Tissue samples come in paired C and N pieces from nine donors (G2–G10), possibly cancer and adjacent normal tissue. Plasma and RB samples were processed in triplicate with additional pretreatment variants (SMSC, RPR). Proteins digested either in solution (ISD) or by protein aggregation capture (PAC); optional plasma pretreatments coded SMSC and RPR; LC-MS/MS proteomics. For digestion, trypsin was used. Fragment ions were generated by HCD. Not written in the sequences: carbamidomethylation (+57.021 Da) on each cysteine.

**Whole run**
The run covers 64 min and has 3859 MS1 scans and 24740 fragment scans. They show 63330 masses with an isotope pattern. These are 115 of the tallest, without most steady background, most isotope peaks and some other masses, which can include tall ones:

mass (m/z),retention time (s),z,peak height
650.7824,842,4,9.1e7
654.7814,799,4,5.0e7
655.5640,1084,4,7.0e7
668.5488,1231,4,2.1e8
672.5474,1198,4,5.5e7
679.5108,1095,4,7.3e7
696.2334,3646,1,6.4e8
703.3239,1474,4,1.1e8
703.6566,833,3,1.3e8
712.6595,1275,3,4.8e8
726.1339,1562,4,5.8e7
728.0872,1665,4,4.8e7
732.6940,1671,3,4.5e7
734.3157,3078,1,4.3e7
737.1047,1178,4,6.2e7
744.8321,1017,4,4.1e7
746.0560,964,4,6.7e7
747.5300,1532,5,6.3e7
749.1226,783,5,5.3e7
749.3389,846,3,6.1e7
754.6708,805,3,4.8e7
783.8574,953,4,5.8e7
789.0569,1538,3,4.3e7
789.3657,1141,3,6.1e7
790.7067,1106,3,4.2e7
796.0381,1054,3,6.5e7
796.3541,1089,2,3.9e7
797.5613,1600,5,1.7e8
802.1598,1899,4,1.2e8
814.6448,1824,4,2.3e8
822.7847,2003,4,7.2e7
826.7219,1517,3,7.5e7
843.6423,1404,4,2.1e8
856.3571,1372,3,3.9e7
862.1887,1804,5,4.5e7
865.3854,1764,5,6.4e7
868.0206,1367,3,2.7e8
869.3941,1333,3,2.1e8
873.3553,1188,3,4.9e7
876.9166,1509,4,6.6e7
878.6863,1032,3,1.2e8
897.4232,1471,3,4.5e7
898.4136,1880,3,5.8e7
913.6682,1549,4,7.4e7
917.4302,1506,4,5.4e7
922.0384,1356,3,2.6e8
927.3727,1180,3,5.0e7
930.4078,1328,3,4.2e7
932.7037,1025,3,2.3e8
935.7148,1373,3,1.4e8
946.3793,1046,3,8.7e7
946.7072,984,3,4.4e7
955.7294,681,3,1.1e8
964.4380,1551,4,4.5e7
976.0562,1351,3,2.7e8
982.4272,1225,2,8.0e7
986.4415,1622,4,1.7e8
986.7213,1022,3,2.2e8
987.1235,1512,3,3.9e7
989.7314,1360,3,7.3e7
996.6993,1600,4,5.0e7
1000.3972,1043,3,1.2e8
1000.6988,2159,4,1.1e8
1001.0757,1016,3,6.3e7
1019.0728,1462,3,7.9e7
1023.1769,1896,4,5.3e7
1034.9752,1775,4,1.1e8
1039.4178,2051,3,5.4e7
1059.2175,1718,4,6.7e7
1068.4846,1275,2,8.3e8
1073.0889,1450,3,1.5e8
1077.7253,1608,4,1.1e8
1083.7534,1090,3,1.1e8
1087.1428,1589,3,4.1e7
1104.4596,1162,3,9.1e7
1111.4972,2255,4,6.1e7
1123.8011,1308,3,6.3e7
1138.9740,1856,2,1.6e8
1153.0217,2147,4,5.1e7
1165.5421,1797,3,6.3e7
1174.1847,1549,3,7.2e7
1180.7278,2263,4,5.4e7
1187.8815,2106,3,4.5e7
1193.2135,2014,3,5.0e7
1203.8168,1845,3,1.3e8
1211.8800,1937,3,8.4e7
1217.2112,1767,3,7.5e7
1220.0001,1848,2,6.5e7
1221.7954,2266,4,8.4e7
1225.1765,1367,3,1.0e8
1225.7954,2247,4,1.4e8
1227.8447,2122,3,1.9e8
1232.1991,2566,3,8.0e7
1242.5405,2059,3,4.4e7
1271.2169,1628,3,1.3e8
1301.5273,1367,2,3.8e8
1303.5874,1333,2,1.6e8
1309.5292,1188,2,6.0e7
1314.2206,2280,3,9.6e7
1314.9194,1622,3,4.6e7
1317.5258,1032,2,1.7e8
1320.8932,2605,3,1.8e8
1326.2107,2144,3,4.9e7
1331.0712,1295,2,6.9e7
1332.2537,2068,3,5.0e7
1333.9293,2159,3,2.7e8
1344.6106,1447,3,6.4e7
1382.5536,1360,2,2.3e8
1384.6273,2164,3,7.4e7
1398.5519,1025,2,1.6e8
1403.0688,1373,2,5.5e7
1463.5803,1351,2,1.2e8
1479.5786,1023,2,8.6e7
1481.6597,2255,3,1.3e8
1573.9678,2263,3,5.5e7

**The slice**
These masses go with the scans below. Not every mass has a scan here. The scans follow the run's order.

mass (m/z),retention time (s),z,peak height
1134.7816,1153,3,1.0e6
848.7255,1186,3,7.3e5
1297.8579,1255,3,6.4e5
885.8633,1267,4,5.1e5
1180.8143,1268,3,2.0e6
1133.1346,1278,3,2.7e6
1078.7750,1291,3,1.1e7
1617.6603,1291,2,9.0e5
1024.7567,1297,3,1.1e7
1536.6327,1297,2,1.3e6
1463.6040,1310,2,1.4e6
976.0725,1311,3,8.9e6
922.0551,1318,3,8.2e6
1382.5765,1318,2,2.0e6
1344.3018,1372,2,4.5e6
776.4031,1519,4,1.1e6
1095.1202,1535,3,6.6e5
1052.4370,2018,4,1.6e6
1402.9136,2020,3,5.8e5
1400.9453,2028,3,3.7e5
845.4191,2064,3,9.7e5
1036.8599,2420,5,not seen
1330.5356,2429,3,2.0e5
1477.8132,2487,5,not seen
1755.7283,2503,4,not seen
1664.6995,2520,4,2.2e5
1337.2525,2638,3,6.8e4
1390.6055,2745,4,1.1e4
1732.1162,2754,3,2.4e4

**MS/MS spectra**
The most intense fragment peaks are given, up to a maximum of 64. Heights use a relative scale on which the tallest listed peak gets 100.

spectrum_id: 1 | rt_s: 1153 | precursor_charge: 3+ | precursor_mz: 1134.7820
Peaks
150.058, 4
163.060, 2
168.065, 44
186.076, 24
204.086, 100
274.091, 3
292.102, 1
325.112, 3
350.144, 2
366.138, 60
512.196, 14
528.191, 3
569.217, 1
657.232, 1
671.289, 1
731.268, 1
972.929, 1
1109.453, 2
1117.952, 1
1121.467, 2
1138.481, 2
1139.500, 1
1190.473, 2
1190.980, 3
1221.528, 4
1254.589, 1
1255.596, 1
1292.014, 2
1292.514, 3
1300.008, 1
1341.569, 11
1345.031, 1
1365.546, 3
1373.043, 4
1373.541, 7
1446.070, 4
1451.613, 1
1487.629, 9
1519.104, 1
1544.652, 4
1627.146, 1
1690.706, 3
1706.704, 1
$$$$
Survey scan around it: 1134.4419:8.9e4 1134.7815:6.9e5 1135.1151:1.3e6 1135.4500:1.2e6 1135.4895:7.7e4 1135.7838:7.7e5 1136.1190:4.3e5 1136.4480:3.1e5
Interpreted peaks: no assignments
Top hit: no confident match

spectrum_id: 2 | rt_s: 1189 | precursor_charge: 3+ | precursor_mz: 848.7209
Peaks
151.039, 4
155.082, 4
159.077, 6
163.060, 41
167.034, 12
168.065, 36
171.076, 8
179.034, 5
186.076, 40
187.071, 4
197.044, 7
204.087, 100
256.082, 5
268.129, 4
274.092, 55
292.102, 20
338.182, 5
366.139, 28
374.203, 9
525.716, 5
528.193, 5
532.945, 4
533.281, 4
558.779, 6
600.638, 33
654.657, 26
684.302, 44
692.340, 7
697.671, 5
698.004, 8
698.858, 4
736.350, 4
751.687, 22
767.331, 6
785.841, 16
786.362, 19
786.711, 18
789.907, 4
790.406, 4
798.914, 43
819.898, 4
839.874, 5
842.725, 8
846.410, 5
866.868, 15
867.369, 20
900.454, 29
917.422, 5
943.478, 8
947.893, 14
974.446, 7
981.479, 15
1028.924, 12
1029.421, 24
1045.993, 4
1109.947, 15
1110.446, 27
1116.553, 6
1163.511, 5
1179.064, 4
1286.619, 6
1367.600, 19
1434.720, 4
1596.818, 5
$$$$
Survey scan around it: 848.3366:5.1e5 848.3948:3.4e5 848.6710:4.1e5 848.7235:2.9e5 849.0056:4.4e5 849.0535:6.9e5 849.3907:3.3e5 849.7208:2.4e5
Interpreted peaks: no assignments
Top hit: no confident match

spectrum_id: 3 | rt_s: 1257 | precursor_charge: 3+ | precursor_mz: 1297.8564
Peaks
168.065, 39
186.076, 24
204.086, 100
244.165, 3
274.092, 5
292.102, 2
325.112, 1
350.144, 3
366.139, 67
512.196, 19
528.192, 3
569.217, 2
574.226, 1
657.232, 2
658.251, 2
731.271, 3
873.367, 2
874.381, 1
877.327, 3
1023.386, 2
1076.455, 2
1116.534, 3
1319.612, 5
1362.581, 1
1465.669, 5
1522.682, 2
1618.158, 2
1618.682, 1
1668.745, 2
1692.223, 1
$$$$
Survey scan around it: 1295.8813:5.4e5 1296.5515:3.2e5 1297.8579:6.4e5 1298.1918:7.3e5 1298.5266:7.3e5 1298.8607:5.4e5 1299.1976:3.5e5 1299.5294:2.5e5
Interpreted peaks:
- y(2), 244.165
- b(5), 574.226
- b(8), 873.367
- HexNAc-2H2O, 168.065
- HexNAc-H2O, 186.076
- HexNAc, 204.086
- NeuAc-H2O, 274.092
- NeuAc, 292.102
- HexHexNAc, 366.139
- HexHexNAcFuc, 512.196
- Hex2HexNAc, 528.192
- HexHexNAcNeuAc, 657.232
- Y0, 1116.534
- Y1, 1319.612
- Y1+Fuc, 1465.669
- Y2, 1522.682
- Y2+Fuc, 1668.745
Top hit: NECGILADPK plus an N-glycan near 2774 Da; its composition is open, taking the precursor as the M+1 isotope peak [very likely, 90%]

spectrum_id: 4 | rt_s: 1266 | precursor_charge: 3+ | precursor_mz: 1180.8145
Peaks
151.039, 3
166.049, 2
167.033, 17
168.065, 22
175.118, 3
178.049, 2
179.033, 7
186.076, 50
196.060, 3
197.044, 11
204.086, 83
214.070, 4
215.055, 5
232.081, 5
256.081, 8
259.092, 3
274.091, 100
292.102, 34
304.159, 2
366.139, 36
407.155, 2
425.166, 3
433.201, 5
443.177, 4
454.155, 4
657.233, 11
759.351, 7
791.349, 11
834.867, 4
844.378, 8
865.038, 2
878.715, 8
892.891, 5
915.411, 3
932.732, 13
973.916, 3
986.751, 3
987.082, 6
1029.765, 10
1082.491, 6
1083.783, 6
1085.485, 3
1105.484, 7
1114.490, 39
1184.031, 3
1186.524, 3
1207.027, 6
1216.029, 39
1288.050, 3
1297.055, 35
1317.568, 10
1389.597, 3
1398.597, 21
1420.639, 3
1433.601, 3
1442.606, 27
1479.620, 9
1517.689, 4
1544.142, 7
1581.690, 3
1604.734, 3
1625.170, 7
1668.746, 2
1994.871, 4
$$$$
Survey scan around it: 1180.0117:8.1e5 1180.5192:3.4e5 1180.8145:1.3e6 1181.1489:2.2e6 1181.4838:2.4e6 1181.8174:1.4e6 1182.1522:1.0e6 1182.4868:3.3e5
Interpreted peaks:
- y(1), 175.118
- y(2), 304.159
- y(3), 433.201
- y(7), 844.378
- y(8), 915.411
- y(14), 1581.690
- y(14)^2, 791.349
- y(15), 1668.746
- y(15)^2, 834.867
- b(2), 259.092
- y(10)-CH4SO, 1085.485
- y(11)-CH4SO, 1186.524
- y(13)-CH4SO, 1420.639
- y(14)-CH4SO, 1517.689
- y(14)-CH4SO^2, 759.351
- y(15)-CH4SO, 1604.734
- b(4)-H2O, 443.177
- HexNAc-2H2O, 168.065
- HexNAc-H2O, 186.076
- HexNAc, 204.086
- NeuAc-H2O, 274.091
- NeuAc, 292.102
- HexHexNAc, 366.139
- HexHexNAcNeuAc, 657.233
- Y0^2, 1114.490
- Y1^2, 1216.029
- internal-TSM[+15.9949]A, 407.155
Top hit: EETTVSPPHTSM[+15.9949]APAQDEER and O-linked sugar of composition HexNAc2Hex2NeuAc2 (+1312.455 Da), position not fixed by the fragments [very likely, 90%]

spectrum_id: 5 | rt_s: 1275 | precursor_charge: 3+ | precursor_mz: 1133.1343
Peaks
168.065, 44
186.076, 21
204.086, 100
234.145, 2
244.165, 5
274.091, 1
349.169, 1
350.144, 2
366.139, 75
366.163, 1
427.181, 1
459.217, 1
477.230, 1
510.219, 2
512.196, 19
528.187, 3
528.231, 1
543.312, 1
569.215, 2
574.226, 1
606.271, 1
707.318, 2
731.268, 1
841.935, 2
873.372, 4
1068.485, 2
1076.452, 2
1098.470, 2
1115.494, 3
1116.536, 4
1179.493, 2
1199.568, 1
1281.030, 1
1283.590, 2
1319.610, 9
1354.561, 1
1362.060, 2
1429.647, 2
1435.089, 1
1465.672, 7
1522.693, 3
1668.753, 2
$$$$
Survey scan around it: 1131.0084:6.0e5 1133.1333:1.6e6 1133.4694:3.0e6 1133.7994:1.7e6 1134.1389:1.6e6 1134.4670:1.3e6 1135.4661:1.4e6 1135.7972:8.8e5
Interpreted peaks:
- y(2), 244.165
- y(5), 543.312
- b(5), 574.226
- b(8), 873.372
- HexNAc-2H2O, 168.065
- HexNAc-H2O, 186.076
- HexNAc, 204.086
- HexHexNAc, 366.139
- HexHexNAcFuc, 512.196
- Hex2HexNAc, 528.187
- Y0, 1116.536
- Y1, 1319.610
- Y1+Fuc, 1465.672
- Y2, 1522.693
- Y2+Fuc, 1668.753
Top hit: NECGILADPK carrying about 2280 Da of N-glycan of unsettled composition, taking the precursor as the M+1 isotope peak [very likely, 90%]

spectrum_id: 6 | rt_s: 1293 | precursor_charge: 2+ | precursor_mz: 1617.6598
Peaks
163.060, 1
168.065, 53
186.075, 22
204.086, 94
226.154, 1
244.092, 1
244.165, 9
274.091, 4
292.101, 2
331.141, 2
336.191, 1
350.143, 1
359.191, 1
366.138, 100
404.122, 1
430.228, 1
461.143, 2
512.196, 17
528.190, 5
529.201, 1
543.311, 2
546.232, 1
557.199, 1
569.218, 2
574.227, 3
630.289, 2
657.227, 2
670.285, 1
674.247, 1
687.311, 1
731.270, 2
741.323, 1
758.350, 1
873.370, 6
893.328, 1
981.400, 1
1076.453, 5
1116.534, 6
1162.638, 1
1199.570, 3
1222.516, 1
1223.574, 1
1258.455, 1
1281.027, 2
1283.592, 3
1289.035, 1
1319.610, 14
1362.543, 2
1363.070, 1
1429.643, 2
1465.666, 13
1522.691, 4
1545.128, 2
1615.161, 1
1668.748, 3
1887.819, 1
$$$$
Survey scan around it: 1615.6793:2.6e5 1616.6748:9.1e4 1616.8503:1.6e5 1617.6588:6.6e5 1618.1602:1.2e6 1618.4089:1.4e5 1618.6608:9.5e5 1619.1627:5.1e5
Interpreted peaks:
- y(2), 244.165
- y(3), 359.191
- y(4), 430.228
- y(5), 543.311
- b(2), 244.092
- b(3), 404.122
- b(4), 461.143
- b(5), 574.227
- b(6), 687.311
- b(7), 758.350
- b(8), 873.370
- y(2)-H2O, 226.154
- b(5)-NH3, 557.199
- b(6)-NH3, 670.285
- b(7)-NH3, 741.323
- a(5), 546.232
- HexNAc-2H2O, 168.065
- HexNAc-H2O, 186.075
- HexNAc, 204.086
- HexHexNAc, 366.138
- HexHexNAcFuc, 512.196
- Hex2HexNAc, 528.190
- Y0, 1116.534
- Y1, 1319.610
- Y1+Fuc, 1465.666
- Y2, 1522.691
- Y2+Fuc, 1668.748
- internal-CGI, 331.141
Top hit: NECGILADPK carrying about 2118 Da of N-glycan of unsettled composition [very likely, 90%]

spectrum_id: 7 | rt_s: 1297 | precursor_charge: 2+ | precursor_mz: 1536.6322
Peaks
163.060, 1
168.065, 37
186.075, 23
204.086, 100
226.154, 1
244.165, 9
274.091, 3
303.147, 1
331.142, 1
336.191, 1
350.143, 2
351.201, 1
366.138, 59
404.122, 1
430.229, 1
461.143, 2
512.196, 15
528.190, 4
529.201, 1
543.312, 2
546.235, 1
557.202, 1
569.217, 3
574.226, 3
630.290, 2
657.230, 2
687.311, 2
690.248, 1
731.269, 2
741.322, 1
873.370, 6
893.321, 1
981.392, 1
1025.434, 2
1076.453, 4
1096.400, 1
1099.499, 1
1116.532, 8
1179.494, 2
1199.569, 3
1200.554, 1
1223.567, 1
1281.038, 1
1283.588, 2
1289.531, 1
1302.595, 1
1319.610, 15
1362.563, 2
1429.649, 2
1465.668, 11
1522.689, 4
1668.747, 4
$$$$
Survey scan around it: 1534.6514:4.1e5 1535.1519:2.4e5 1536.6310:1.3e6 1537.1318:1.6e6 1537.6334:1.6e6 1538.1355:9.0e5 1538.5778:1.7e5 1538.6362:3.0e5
Interpreted peaks:
- y(2), 244.165
- y(4), 430.229
- y(5), 543.312
- b(3), 404.122
- b(4), 461.143
- b(5), 574.226
- b(6), 687.311
- b(8), 873.370
- y(2)-H2O, 226.154
- b(5)-NH3, 557.202
- b(7)-NH3, 741.322
- a(5), 546.235
- HexNAc-2H2O, 168.065
- HexNAc-H2O, 186.075
- HexNAc, 204.086
- HexHexNAc, 366.138
- HexHexNAcFuc, 512.196
- Hex2HexNAc, 528.190
- Y0, 1116.532
- Y1, 1319.610
- Y1+Fuc, 1465.668
- Y2, 1522.689
- Y2+Fuc, 1668.747
- internal-CGI, 331.142
Top hit: NECGILADPK with an N-glycan of about 1956 Da, composition not settled [very likely, 90%]

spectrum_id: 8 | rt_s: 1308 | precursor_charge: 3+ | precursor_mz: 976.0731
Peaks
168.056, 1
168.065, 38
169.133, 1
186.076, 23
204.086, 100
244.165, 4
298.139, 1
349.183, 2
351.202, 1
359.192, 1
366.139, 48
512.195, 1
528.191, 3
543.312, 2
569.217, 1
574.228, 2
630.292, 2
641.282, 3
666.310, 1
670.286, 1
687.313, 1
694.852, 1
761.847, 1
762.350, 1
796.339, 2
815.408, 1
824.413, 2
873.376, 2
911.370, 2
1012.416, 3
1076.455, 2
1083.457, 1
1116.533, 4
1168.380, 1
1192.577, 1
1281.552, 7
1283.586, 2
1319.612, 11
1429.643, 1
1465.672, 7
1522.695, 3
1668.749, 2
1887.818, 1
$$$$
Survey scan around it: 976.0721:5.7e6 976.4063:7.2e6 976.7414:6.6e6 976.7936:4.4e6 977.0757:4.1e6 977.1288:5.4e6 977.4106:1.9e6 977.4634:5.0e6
Interpreted peaks:
- y(2), 244.165
- y(3), 359.192
- y(5), 543.312
- b(5), 574.228
- b(6), 687.313
- b(8), 873.376
- b(6)-NH3, 670.286
- HexNAc-2H2O, 168.065
- HexNAc-H2O, 186.076
- HexNAc, 204.086
- HexHexNAc, 366.139
- HexHexNAcFuc, 512.195
- Hex2HexNAc, 528.191
- Y2^2, 761.847
- Y0, 1116.533
- Y1, 1319.612
- Y1+Fuc, 1465.672
- Y2, 1522.695
- Y2+Fuc, 1668.749
- Y2^2+i, 762.350
Top hit: N[+1809.6661]ECGILADPK [very likely, 90%]

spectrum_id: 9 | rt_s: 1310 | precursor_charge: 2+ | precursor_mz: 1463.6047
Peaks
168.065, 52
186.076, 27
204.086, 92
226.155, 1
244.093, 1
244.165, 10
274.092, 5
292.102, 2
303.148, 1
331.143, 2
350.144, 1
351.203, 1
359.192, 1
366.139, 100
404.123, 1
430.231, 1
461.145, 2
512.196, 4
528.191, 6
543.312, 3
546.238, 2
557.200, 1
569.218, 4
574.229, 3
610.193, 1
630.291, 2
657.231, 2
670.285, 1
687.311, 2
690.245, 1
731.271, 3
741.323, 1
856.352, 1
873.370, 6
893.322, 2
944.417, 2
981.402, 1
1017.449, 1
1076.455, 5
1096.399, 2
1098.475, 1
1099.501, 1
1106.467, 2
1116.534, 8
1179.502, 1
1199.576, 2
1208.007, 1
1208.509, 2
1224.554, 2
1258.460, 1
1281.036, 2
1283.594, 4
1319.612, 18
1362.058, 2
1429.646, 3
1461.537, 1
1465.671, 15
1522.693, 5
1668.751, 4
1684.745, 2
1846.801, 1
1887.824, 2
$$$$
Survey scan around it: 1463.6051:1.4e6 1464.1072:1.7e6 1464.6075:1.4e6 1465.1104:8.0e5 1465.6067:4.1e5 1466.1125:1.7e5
Interpreted peaks:
- y(2), 244.165
- y(3), 359.192
- y(4), 430.231
- y(5), 543.312
- b(2), 244.093
- b(3), 404.123
- b(4), 461.145
- b(5), 574.229
- b(6), 687.311
- b(8), 873.370
- y(2)-H2O, 226.155
- b(5)-NH3, 557.200
- b(6)-NH3, 670.285
- b(7)-NH3, 741.323
- b(8)-NH3, 856.352
- a(5), 546.238
- HexNAc-2H2O, 168.065
- HexNAc-H2O, 186.076
- HexNAc, 204.086
- HexHexNAc, 366.139
- HexHexNAcFuc, 512.196
- Hex2HexNAc, 528.191
- Y0, 1116.534
- Y1, 1319.612
- Y1+Fuc, 1465.671
- Y2, 1522.693
- Y2+Fuc, 1668.751
- Y3, 1684.745
- Y4, 1846.801
- internal-CGI, 331.143
Top hit: NECGILADPK with an N-glycan of about 1810 Da, composition not settled [very likely, 90%]

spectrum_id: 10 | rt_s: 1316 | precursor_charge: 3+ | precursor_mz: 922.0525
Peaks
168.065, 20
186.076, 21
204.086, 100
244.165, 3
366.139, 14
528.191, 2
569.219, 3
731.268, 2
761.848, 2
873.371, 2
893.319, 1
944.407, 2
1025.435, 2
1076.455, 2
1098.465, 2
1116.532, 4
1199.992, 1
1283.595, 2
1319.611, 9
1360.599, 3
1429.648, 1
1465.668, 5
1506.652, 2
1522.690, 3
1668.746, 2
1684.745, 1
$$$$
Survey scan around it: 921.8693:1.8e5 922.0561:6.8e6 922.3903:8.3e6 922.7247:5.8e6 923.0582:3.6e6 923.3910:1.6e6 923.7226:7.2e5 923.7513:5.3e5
Interpreted peaks: no assignments
Top hit: not identified

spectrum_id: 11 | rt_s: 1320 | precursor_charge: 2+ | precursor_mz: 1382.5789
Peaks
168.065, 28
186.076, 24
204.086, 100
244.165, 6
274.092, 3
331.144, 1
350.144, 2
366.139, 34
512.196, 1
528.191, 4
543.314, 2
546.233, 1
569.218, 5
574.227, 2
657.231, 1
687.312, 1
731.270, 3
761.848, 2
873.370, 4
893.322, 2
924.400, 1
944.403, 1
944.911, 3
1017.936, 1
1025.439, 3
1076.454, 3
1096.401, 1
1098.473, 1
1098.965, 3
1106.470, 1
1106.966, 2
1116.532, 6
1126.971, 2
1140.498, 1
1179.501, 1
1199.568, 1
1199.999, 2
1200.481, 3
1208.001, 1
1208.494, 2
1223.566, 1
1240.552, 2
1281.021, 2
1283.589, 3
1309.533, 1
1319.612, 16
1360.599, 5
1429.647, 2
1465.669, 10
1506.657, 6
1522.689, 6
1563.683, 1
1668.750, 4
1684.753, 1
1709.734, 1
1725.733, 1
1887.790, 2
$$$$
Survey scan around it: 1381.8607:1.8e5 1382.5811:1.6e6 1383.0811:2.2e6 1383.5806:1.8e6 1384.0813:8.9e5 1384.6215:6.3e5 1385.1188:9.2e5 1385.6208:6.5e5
Interpreted peaks:
- y(2), 244.165
- y(5), 543.314
- b(5), 574.227
- b(6), 687.312
- b(8), 873.370
- a(5), 546.233
- HexNAc-2H2O, 168.065
- HexNAc-H2O, 186.076
- HexNAc, 204.086
- HexHexNAc, 366.139
- HexHexNAcFuc, 512.196
- Hex2HexNAc, 528.191
- Y2^2, 761.848
- Y0, 1116.532
- Y1, 1319.612
- Y1+Fuc, 1465.669
- Y2, 1522.689
- Y2+Fuc, 1668.750
- Y3, 1684.753
- internal-CGI, 331.144
Top hit: N[+1647.6132]ECGILADPK [very likely, 90%]

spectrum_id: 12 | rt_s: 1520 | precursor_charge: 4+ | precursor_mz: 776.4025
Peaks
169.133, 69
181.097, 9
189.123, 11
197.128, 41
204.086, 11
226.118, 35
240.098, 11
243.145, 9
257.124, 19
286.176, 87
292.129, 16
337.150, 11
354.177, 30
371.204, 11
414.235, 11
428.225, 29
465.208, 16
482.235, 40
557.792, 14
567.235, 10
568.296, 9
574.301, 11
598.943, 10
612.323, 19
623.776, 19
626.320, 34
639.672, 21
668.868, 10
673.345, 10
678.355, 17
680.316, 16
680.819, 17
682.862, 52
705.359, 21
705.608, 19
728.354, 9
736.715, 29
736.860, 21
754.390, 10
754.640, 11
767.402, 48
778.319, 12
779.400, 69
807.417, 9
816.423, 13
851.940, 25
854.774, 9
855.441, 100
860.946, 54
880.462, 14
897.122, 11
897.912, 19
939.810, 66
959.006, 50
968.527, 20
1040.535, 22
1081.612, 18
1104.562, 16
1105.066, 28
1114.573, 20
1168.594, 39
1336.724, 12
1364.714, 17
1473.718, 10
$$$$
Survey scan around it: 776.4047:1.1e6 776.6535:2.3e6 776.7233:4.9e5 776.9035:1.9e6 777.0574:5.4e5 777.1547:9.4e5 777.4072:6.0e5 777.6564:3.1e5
Interpreted peaks:
- y(2), 189.123
- y(3), 286.176
- y(4), 414.235
- y(7), 767.402
- b(7), 880.462
- b(9), 1114.573
- b(9)^2, 557.792
- b(10)^2, 626.320
- b(11), 1364.714
- b(11)^2, 682.862
- b(15)^2, 860.946
- b(15)^3, 574.301
- b(17)^2, 959.006
- b(17)^3, 639.672
- b(18)^2, 1040.535
- b(19)^2, 1104.562
- b(19)^3, 736.715
- b(20)^2, 1168.594
- b(20)^3, 779.400
- b(23)^3, 897.122
- b(24)^3, 939.810
- b(14)-H2O^2, 816.423
- b(15)-H2O^2, 851.940
- a(11), 1336.724
- internal-PV-CO, 169.133
- internal-PV, 197.128
- internal-QP, 226.118
- internal-QQ, 257.124
- internal-YQ, 292.129
- internal-QQP, 354.177
- internal-QQQP, 482.235
- internal-PQQQPV, 678.355
- b(19)^2+i, 1105.066
Top hit: RPLEQQQPHHIPTSAPVYQQPQQQPVA [near certain, 99%]

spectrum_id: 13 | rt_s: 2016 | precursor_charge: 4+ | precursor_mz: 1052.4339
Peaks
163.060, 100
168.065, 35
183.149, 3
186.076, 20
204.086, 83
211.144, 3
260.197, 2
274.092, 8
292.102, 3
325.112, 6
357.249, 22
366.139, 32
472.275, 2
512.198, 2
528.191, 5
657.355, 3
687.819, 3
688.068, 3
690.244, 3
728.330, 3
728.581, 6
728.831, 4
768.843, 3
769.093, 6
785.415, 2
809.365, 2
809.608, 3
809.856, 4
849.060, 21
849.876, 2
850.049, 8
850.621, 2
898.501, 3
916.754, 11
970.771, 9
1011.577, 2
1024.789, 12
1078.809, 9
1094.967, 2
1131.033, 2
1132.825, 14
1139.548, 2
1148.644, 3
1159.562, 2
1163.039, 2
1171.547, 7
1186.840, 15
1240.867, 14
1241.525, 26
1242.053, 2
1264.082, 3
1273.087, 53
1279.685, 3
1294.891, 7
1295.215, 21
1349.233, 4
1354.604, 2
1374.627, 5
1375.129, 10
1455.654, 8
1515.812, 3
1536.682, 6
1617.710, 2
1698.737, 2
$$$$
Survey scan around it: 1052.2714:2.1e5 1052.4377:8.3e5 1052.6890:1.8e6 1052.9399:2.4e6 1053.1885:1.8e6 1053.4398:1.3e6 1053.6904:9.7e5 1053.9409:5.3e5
Interpreted peaks:
- y(2), 260.197
- y(3), 357.249
- y(4), 472.275
- y(6), 657.355
- y(7), 785.415
- y(8), 898.501
- y(9), 1011.577
- y(10), 1148.644
- y(11), 1279.685
- y(13), 1515.812
- HexNAc-2H2O, 168.065
- HexNAc-H2O, 186.076
- HexNAc, 204.086
- HexHexNAc, 366.139
- Hex2HexNAc, 528.191
- Y2^4, 687.819
- Y3^4, 728.330
- Y4^4, 768.843
- Y5^4, 809.365
- Y1^3, 849.060
- Y2^3, 916.754
- Y3^3, 970.771
- Y4^3, 1024.789
- Y5^3, 1078.809
- Y0^2, 1171.547
- Y1^2, 1273.087
- Y2^2, 1374.627
- Y3^2, 1455.654
- Y4^2, 1536.682
- Y5^2, 1617.710
- internal-PL-CO, 183.149
- internal-PL, 211.144
- Y2^4+i, 688.068
- Y3^4+i, 728.581
- Y3^4+2i, 728.831
- Y4^4+i, 769.093
- Y2^2+i, 1375.129
Top hit: YGNM[+15.9949]TEDHVMHLLQNADPLK carrying about 1865 Da of N-glycan of unsettled composition [very likely, 90%]

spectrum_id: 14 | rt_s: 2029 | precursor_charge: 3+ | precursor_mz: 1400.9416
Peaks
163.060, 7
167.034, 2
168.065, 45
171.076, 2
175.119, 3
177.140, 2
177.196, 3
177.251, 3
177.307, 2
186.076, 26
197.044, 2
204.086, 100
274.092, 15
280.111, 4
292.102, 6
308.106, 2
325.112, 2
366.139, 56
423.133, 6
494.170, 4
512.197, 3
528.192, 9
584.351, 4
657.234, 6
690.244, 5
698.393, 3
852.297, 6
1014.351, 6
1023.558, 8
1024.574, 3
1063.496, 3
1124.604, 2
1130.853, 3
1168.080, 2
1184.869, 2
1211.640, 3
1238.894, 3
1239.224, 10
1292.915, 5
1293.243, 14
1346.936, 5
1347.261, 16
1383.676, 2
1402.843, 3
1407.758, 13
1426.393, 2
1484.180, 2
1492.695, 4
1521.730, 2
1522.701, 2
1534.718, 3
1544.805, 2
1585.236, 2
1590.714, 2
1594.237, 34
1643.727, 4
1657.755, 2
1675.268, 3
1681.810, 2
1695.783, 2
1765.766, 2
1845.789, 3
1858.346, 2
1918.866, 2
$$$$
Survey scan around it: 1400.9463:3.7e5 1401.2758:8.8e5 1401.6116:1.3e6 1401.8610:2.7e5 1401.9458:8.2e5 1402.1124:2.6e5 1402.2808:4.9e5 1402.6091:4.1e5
Interpreted peaks:
- y(1), 175.119
- y(5), 584.351
- y(6), 698.393
- y(9), 1023.558
- y(10), 1124.604
- y(11), 1211.640
- y(13), 1407.758
- y(14), 1544.805
- b(2), 308.106
- b(3), 423.133
- b(4), 494.170
- a(2), 280.111
- HexNAc-2H2O, 168.065
- HexNAc-H2O, 186.076
- HexNAc, 204.086
- HexHexNAc, 366.139
- Hex2HexNAc, 528.192
- Y2^3, 1130.853
- Y3^3, 1184.869
- Y4^3, 1238.894
- Y5^3, 1292.915
- Y0^2, 1492.695
- Y1^2, 1594.237
- Y2^2, 1695.783
- Y4^3+i, 1239.224
- Y5^3+i, 1293.243
Top hit: CFDAMEVDALNSSHPVSTPVENPAQIR with an N-glycan of about 1216 Da, composition not settled [very likely, 90%]

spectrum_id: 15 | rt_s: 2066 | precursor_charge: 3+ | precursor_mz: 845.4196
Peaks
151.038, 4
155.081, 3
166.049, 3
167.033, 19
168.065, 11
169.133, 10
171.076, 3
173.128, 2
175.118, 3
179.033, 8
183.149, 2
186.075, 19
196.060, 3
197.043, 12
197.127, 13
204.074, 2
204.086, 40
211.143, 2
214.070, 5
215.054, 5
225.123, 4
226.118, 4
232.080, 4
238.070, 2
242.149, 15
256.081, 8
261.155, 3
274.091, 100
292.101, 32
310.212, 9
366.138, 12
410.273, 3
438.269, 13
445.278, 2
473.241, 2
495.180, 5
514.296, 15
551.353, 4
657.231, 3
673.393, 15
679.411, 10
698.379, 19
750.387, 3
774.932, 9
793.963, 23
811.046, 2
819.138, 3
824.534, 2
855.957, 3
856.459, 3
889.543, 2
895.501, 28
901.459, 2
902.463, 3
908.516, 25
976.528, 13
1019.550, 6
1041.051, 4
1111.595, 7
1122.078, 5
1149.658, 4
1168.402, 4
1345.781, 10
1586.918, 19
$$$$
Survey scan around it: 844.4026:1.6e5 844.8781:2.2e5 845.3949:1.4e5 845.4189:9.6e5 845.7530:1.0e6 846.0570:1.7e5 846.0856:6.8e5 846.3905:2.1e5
Interpreted peaks:
- y(3), 261.155
- y(6), 514.296
- y(8), 698.379
- y(10), 908.516
- y(12), 1149.658
- y(14), 1345.781
- y(14)^2, 673.393
- b(2), 242.149
- b(4), 438.269
- b(5), 551.353
- b(6), 679.411
- b(8), 889.543
- y(11)-NH3, 1019.550
- b(2)-NH3, 225.123
- a(4), 410.273
- HexNAc-2H2O, 168.065
- HexNAc-H2O, 186.075
- HexNAc, 204.086
- NeuAc-H2O, 274.091
- NeuAc, 292.101
- HexHexNAc, 366.138
- HexHexNAcNeuAc, 657.231
- Y0^2, 793.963
- Y1^2, 895.501
- Y0, 1586.918
- internal-PG, 155.081
- internal-PV-CO, 169.133
- internal-PL-CO, 183.149
- internal-PV, 197.127
- internal-PL, 211.143
- internal-QP, 226.118
- internal-PVL, 310.212
Top hit: LQPVLQPLPS[+947.3230]PGVGGK [very likely, 90%]

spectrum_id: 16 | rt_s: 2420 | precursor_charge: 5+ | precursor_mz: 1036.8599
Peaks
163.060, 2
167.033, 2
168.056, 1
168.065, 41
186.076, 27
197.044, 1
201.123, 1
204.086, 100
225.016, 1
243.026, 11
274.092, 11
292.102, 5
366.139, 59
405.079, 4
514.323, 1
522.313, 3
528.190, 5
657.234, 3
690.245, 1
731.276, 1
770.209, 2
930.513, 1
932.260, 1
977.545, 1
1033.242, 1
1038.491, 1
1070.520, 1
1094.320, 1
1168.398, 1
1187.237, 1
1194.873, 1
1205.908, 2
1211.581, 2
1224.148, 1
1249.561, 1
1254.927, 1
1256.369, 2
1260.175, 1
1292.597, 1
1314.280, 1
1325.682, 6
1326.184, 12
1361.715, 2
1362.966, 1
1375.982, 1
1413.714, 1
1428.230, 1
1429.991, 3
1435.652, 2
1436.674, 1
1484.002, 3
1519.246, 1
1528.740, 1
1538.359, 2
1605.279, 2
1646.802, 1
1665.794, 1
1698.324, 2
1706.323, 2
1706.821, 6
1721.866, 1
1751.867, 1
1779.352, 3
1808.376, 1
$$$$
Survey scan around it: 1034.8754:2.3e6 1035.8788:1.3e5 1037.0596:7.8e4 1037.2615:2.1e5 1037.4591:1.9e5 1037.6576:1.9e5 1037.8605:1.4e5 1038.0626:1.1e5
Interpreted peaks:
- y(4), 522.313
- y(8), 977.545
- y(12), 1413.714
- y(13), 1528.740
- y(14), 1665.794
- y(21)^2, 1211.581
- HexNAc-2H2O, 168.065
- HexNAc-H2O, 186.076
- HexNAc, 204.086
- HexHexNAc, 366.139
- Hex2HexNAc, 528.190
- Y1^2, 1706.323
- Y1+Fuc^2, 1779.352
- Y1^2+i, 1706.821
Top hit: INGTQICPNDLVAFHDFSSDLENVPHLR plus an N-glycan near 1972 Da; its composition is open [very likely, 90%]

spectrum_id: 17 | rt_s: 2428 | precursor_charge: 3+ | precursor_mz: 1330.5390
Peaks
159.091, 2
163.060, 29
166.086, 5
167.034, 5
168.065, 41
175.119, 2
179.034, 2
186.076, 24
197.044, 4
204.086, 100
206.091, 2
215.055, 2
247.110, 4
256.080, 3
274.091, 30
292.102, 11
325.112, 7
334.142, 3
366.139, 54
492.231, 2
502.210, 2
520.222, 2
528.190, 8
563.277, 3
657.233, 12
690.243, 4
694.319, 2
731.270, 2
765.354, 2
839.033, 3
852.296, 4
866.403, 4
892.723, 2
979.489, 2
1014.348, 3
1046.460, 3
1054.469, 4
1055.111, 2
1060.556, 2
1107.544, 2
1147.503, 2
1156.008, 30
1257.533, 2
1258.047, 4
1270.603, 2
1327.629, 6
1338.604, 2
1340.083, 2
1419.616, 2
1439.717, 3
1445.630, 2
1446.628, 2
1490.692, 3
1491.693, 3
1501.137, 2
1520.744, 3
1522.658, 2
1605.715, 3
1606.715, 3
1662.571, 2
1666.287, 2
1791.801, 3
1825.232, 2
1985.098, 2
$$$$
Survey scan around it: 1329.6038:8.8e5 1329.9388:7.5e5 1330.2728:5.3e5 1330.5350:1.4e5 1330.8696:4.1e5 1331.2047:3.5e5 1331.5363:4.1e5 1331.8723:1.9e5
Interpreted peaks:
- y(1), 175.119
- b(2), 247.110
- b(3), 334.142
- b(4), 520.222
- b(11), 1445.630
- b(4)-H2O, 502.210
- a(4), 492.231
- HexNAc-2H2O, 168.065
- HexNAc-H2O, 186.076
- HexNAc, 204.086
- NeuAc-H2O, 274.091
- NeuAc, 292.102
- HexHexNAc, 366.139
- Hex2HexNAc, 528.190
- HexHexNAcNeuAc, 657.233
- Y3^3, 892.723
- Y0^2, 1054.469
- Y1^2, 1156.008
- Y4^2, 1419.616
- immonium W, 159.091
- b(11)+i, 1446.628
Top hit: VM[+15.9949]SWWDYGYQITAMANR with an N-glycan of about 1882 Da, composition not settled [very likely, 90%]

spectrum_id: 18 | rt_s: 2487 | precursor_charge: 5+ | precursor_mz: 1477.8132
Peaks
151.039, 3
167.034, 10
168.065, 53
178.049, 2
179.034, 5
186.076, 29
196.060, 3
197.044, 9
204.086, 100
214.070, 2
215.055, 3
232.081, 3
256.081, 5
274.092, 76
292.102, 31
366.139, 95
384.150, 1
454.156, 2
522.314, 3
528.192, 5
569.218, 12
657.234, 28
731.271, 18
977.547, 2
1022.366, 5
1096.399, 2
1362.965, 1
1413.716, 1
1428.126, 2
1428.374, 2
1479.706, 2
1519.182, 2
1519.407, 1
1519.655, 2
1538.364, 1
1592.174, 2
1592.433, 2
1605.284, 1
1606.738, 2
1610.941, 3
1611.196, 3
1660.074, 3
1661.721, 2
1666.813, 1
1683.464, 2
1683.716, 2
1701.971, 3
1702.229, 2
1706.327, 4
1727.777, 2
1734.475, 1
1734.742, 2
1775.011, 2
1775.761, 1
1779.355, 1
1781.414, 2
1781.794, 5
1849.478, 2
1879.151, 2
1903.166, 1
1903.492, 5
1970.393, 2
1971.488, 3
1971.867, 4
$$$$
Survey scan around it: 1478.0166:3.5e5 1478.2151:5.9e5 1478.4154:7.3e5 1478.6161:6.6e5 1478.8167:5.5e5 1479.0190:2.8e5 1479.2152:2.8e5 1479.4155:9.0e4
Interpreted peaks: no assignments
Top hit: none found

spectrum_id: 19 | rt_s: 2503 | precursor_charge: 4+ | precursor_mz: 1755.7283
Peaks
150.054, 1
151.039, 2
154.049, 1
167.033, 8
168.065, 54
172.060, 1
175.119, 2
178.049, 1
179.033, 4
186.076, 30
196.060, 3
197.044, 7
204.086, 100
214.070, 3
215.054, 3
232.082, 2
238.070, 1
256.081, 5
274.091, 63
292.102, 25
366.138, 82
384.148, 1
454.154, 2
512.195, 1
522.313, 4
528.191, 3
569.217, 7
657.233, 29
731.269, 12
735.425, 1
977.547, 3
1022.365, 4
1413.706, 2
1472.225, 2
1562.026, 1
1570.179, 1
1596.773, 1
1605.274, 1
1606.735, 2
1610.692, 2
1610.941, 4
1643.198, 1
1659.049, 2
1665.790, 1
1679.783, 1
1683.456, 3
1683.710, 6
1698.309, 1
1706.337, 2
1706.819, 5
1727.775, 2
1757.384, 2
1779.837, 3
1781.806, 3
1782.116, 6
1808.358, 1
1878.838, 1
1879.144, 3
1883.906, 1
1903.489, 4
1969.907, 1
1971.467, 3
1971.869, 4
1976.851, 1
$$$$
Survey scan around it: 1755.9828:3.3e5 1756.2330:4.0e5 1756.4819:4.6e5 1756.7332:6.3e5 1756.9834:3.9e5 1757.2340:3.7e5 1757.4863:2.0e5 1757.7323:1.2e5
Interpreted peaks: no assignments
Top hit: no confident match

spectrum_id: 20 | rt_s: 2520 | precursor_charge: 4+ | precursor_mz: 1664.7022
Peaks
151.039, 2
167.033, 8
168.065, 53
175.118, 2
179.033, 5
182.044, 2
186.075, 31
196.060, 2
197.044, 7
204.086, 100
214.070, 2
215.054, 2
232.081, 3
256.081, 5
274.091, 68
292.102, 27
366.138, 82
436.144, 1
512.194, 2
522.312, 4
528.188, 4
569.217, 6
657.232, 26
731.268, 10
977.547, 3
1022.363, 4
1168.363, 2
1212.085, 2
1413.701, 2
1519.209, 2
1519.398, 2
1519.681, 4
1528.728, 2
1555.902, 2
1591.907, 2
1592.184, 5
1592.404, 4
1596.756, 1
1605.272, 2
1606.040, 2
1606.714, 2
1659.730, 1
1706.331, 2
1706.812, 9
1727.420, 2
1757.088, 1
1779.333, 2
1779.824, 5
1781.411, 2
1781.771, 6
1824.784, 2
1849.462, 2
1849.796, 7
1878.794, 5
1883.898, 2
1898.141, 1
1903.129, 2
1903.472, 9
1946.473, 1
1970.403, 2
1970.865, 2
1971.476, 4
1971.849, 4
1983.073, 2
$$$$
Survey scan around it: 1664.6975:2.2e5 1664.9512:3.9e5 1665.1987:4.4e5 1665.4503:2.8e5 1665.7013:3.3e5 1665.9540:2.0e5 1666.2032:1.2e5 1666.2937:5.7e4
Interpreted peaks: no assignments
Top hit: unidentified

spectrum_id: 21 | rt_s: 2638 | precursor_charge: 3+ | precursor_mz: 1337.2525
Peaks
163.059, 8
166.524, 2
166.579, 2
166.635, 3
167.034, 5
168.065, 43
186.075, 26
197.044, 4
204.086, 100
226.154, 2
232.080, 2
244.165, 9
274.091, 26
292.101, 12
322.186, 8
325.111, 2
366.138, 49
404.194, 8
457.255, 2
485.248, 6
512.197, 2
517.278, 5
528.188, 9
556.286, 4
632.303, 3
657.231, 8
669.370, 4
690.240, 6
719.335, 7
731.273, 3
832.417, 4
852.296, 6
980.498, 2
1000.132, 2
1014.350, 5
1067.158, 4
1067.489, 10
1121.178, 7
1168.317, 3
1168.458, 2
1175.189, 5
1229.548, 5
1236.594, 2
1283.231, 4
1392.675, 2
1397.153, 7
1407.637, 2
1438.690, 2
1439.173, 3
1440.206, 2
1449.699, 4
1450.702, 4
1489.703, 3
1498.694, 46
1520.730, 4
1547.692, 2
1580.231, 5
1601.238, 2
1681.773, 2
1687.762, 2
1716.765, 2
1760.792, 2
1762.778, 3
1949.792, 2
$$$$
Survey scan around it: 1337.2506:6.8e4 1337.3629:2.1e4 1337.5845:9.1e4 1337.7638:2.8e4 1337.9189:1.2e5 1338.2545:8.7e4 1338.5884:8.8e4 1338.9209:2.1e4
Interpreted peaks:
- y(2), 244.165
- y(3), 404.194
- y(4), 517.278
- y(5), 632.303
- y(6), 719.335
- y(7), 832.417
- y(10), 1236.594
- y(12), 1392.675
- y(13), 1449.699
- y(14), 1520.730
- b(3), 322.186
- b(4), 485.248
- b(5), 556.286
- b(6), 669.370
- y(2)-H2O, 226.154
- a(4), 457.255
- HexNAc-2H2O, 168.065
- HexNAc-H2O, 186.075
- HexNAc, 204.086
- HexHexNAc, 366.138
- Hex2HexNAc, 528.188
- Y2^3, 1067.158
- Y3^3, 1121.178
- Y4^3, 1175.189
- Y0^2, 1397.153
- Y1^2, 1498.694
- Y2^3+i, 1067.489
- y(13)+i, 1450.702
Top hit: AIHYALNCCGLAGGVEQFISDICPK with an N-glycan of about 1216 Da, composition not settled [very likely, 90%]

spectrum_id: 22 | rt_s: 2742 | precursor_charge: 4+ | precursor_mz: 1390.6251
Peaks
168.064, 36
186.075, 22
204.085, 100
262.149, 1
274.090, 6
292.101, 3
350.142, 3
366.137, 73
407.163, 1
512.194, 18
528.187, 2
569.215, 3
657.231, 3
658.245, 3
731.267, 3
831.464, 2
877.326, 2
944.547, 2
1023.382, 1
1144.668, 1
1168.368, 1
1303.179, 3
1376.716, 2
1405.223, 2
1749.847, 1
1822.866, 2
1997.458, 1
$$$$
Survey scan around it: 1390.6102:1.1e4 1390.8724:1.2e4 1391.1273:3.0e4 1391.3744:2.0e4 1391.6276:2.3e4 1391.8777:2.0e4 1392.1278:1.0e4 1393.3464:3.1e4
Interpreted peaks: no assignments
Top hit: not identified

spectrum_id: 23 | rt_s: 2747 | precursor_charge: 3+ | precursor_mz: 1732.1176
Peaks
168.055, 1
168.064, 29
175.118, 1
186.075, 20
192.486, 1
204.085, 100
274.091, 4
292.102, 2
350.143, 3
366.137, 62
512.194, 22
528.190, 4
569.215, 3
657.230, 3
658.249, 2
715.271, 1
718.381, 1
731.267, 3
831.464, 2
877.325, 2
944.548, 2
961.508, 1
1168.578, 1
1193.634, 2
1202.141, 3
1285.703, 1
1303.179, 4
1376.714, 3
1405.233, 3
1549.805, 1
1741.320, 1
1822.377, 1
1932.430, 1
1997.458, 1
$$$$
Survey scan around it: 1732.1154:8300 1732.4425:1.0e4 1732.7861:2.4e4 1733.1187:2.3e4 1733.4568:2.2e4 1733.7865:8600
Interpreted peaks: no assignments
Top hit: no confident match

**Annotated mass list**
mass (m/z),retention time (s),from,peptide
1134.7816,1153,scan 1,no label
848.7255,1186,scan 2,no label
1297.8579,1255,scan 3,"NECGILADPK with an N-glycan of about 2774 Da, composition not settled, taking the precursor as the M+1 isotope peak"
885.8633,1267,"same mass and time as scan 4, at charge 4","EETTVSPPHTSM[+15.9949]APAQDEER, carrying O-linked sugar of composition HexNAc2Hex2NeuAc2 (+1312.455 Da) at an undetermined site"
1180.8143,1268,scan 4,"EETTVSPPHTSM[+15.9949]APAQDEER, carrying O-linked sugar of composition HexNAc2Hex2NeuAc2 (+1312.455 Da) at an undetermined site"
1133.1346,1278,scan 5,"NECGILADPK carrying about 2280 Da of N-glycan of unsettled composition, taking the precursor as the M+1 isotope peak"
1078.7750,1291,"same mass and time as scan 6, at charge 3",NECGILADPK carrying about 2118 Da of N-glycan of unsettled composition
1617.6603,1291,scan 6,"NECGILADPK, glycosylated (about 2118 Da of glycan, composition uncertain)"
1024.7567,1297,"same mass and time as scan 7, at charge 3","NECGILADPK, glycosylated (about 1956 Da of glycan, composition uncertain)"
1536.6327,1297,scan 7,NECGILADPK carrying about 1956 Da of N-glycan of unsettled composition
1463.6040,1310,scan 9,NECGILADPK carrying about 1810 Da of N-glycan of unsettled composition
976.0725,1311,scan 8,N[+1809.6661]ECGILADPK
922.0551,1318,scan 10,no label
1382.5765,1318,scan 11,N[+1647.6132]ECGILADPK
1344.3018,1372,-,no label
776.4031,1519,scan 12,RPLEQQQPHHIPTSAPVYQQPQQQPVA
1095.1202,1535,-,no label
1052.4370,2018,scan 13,YGNM[+15.9949]TEDHVMHLLQNADPLK carrying about 1865 Da of N-glycan of unsettled composition
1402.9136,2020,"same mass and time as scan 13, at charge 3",YGNM[+15.9949]TEDHVMHLLQNADPLK carrying about 1865 Da of N-glycan of unsettled composition
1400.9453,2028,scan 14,"CFDAMEVDALNSSHPVSTPVENPAQIR with an N-glycan of about 1216 Da, composition not settled"
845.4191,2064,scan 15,LQPVLQPLPS[+947.3230]PGVGGK
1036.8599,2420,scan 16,INGTQICPNDLVAFHDFSSDLENVPHLR plus an N-glycan near 1972 Da; its composition is open
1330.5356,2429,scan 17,VM[+15.9949]SWWDYGYQITAMANR carrying about 1882 Da of N-glycan of unsettled composition
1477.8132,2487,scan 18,no label
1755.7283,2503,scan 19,no label
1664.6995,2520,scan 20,no label
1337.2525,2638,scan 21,AIHYALNCCGLAGGVEQFISDICPK plus an N-glycan near 1216 Da; its composition is open
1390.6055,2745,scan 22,no label
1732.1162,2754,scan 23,no label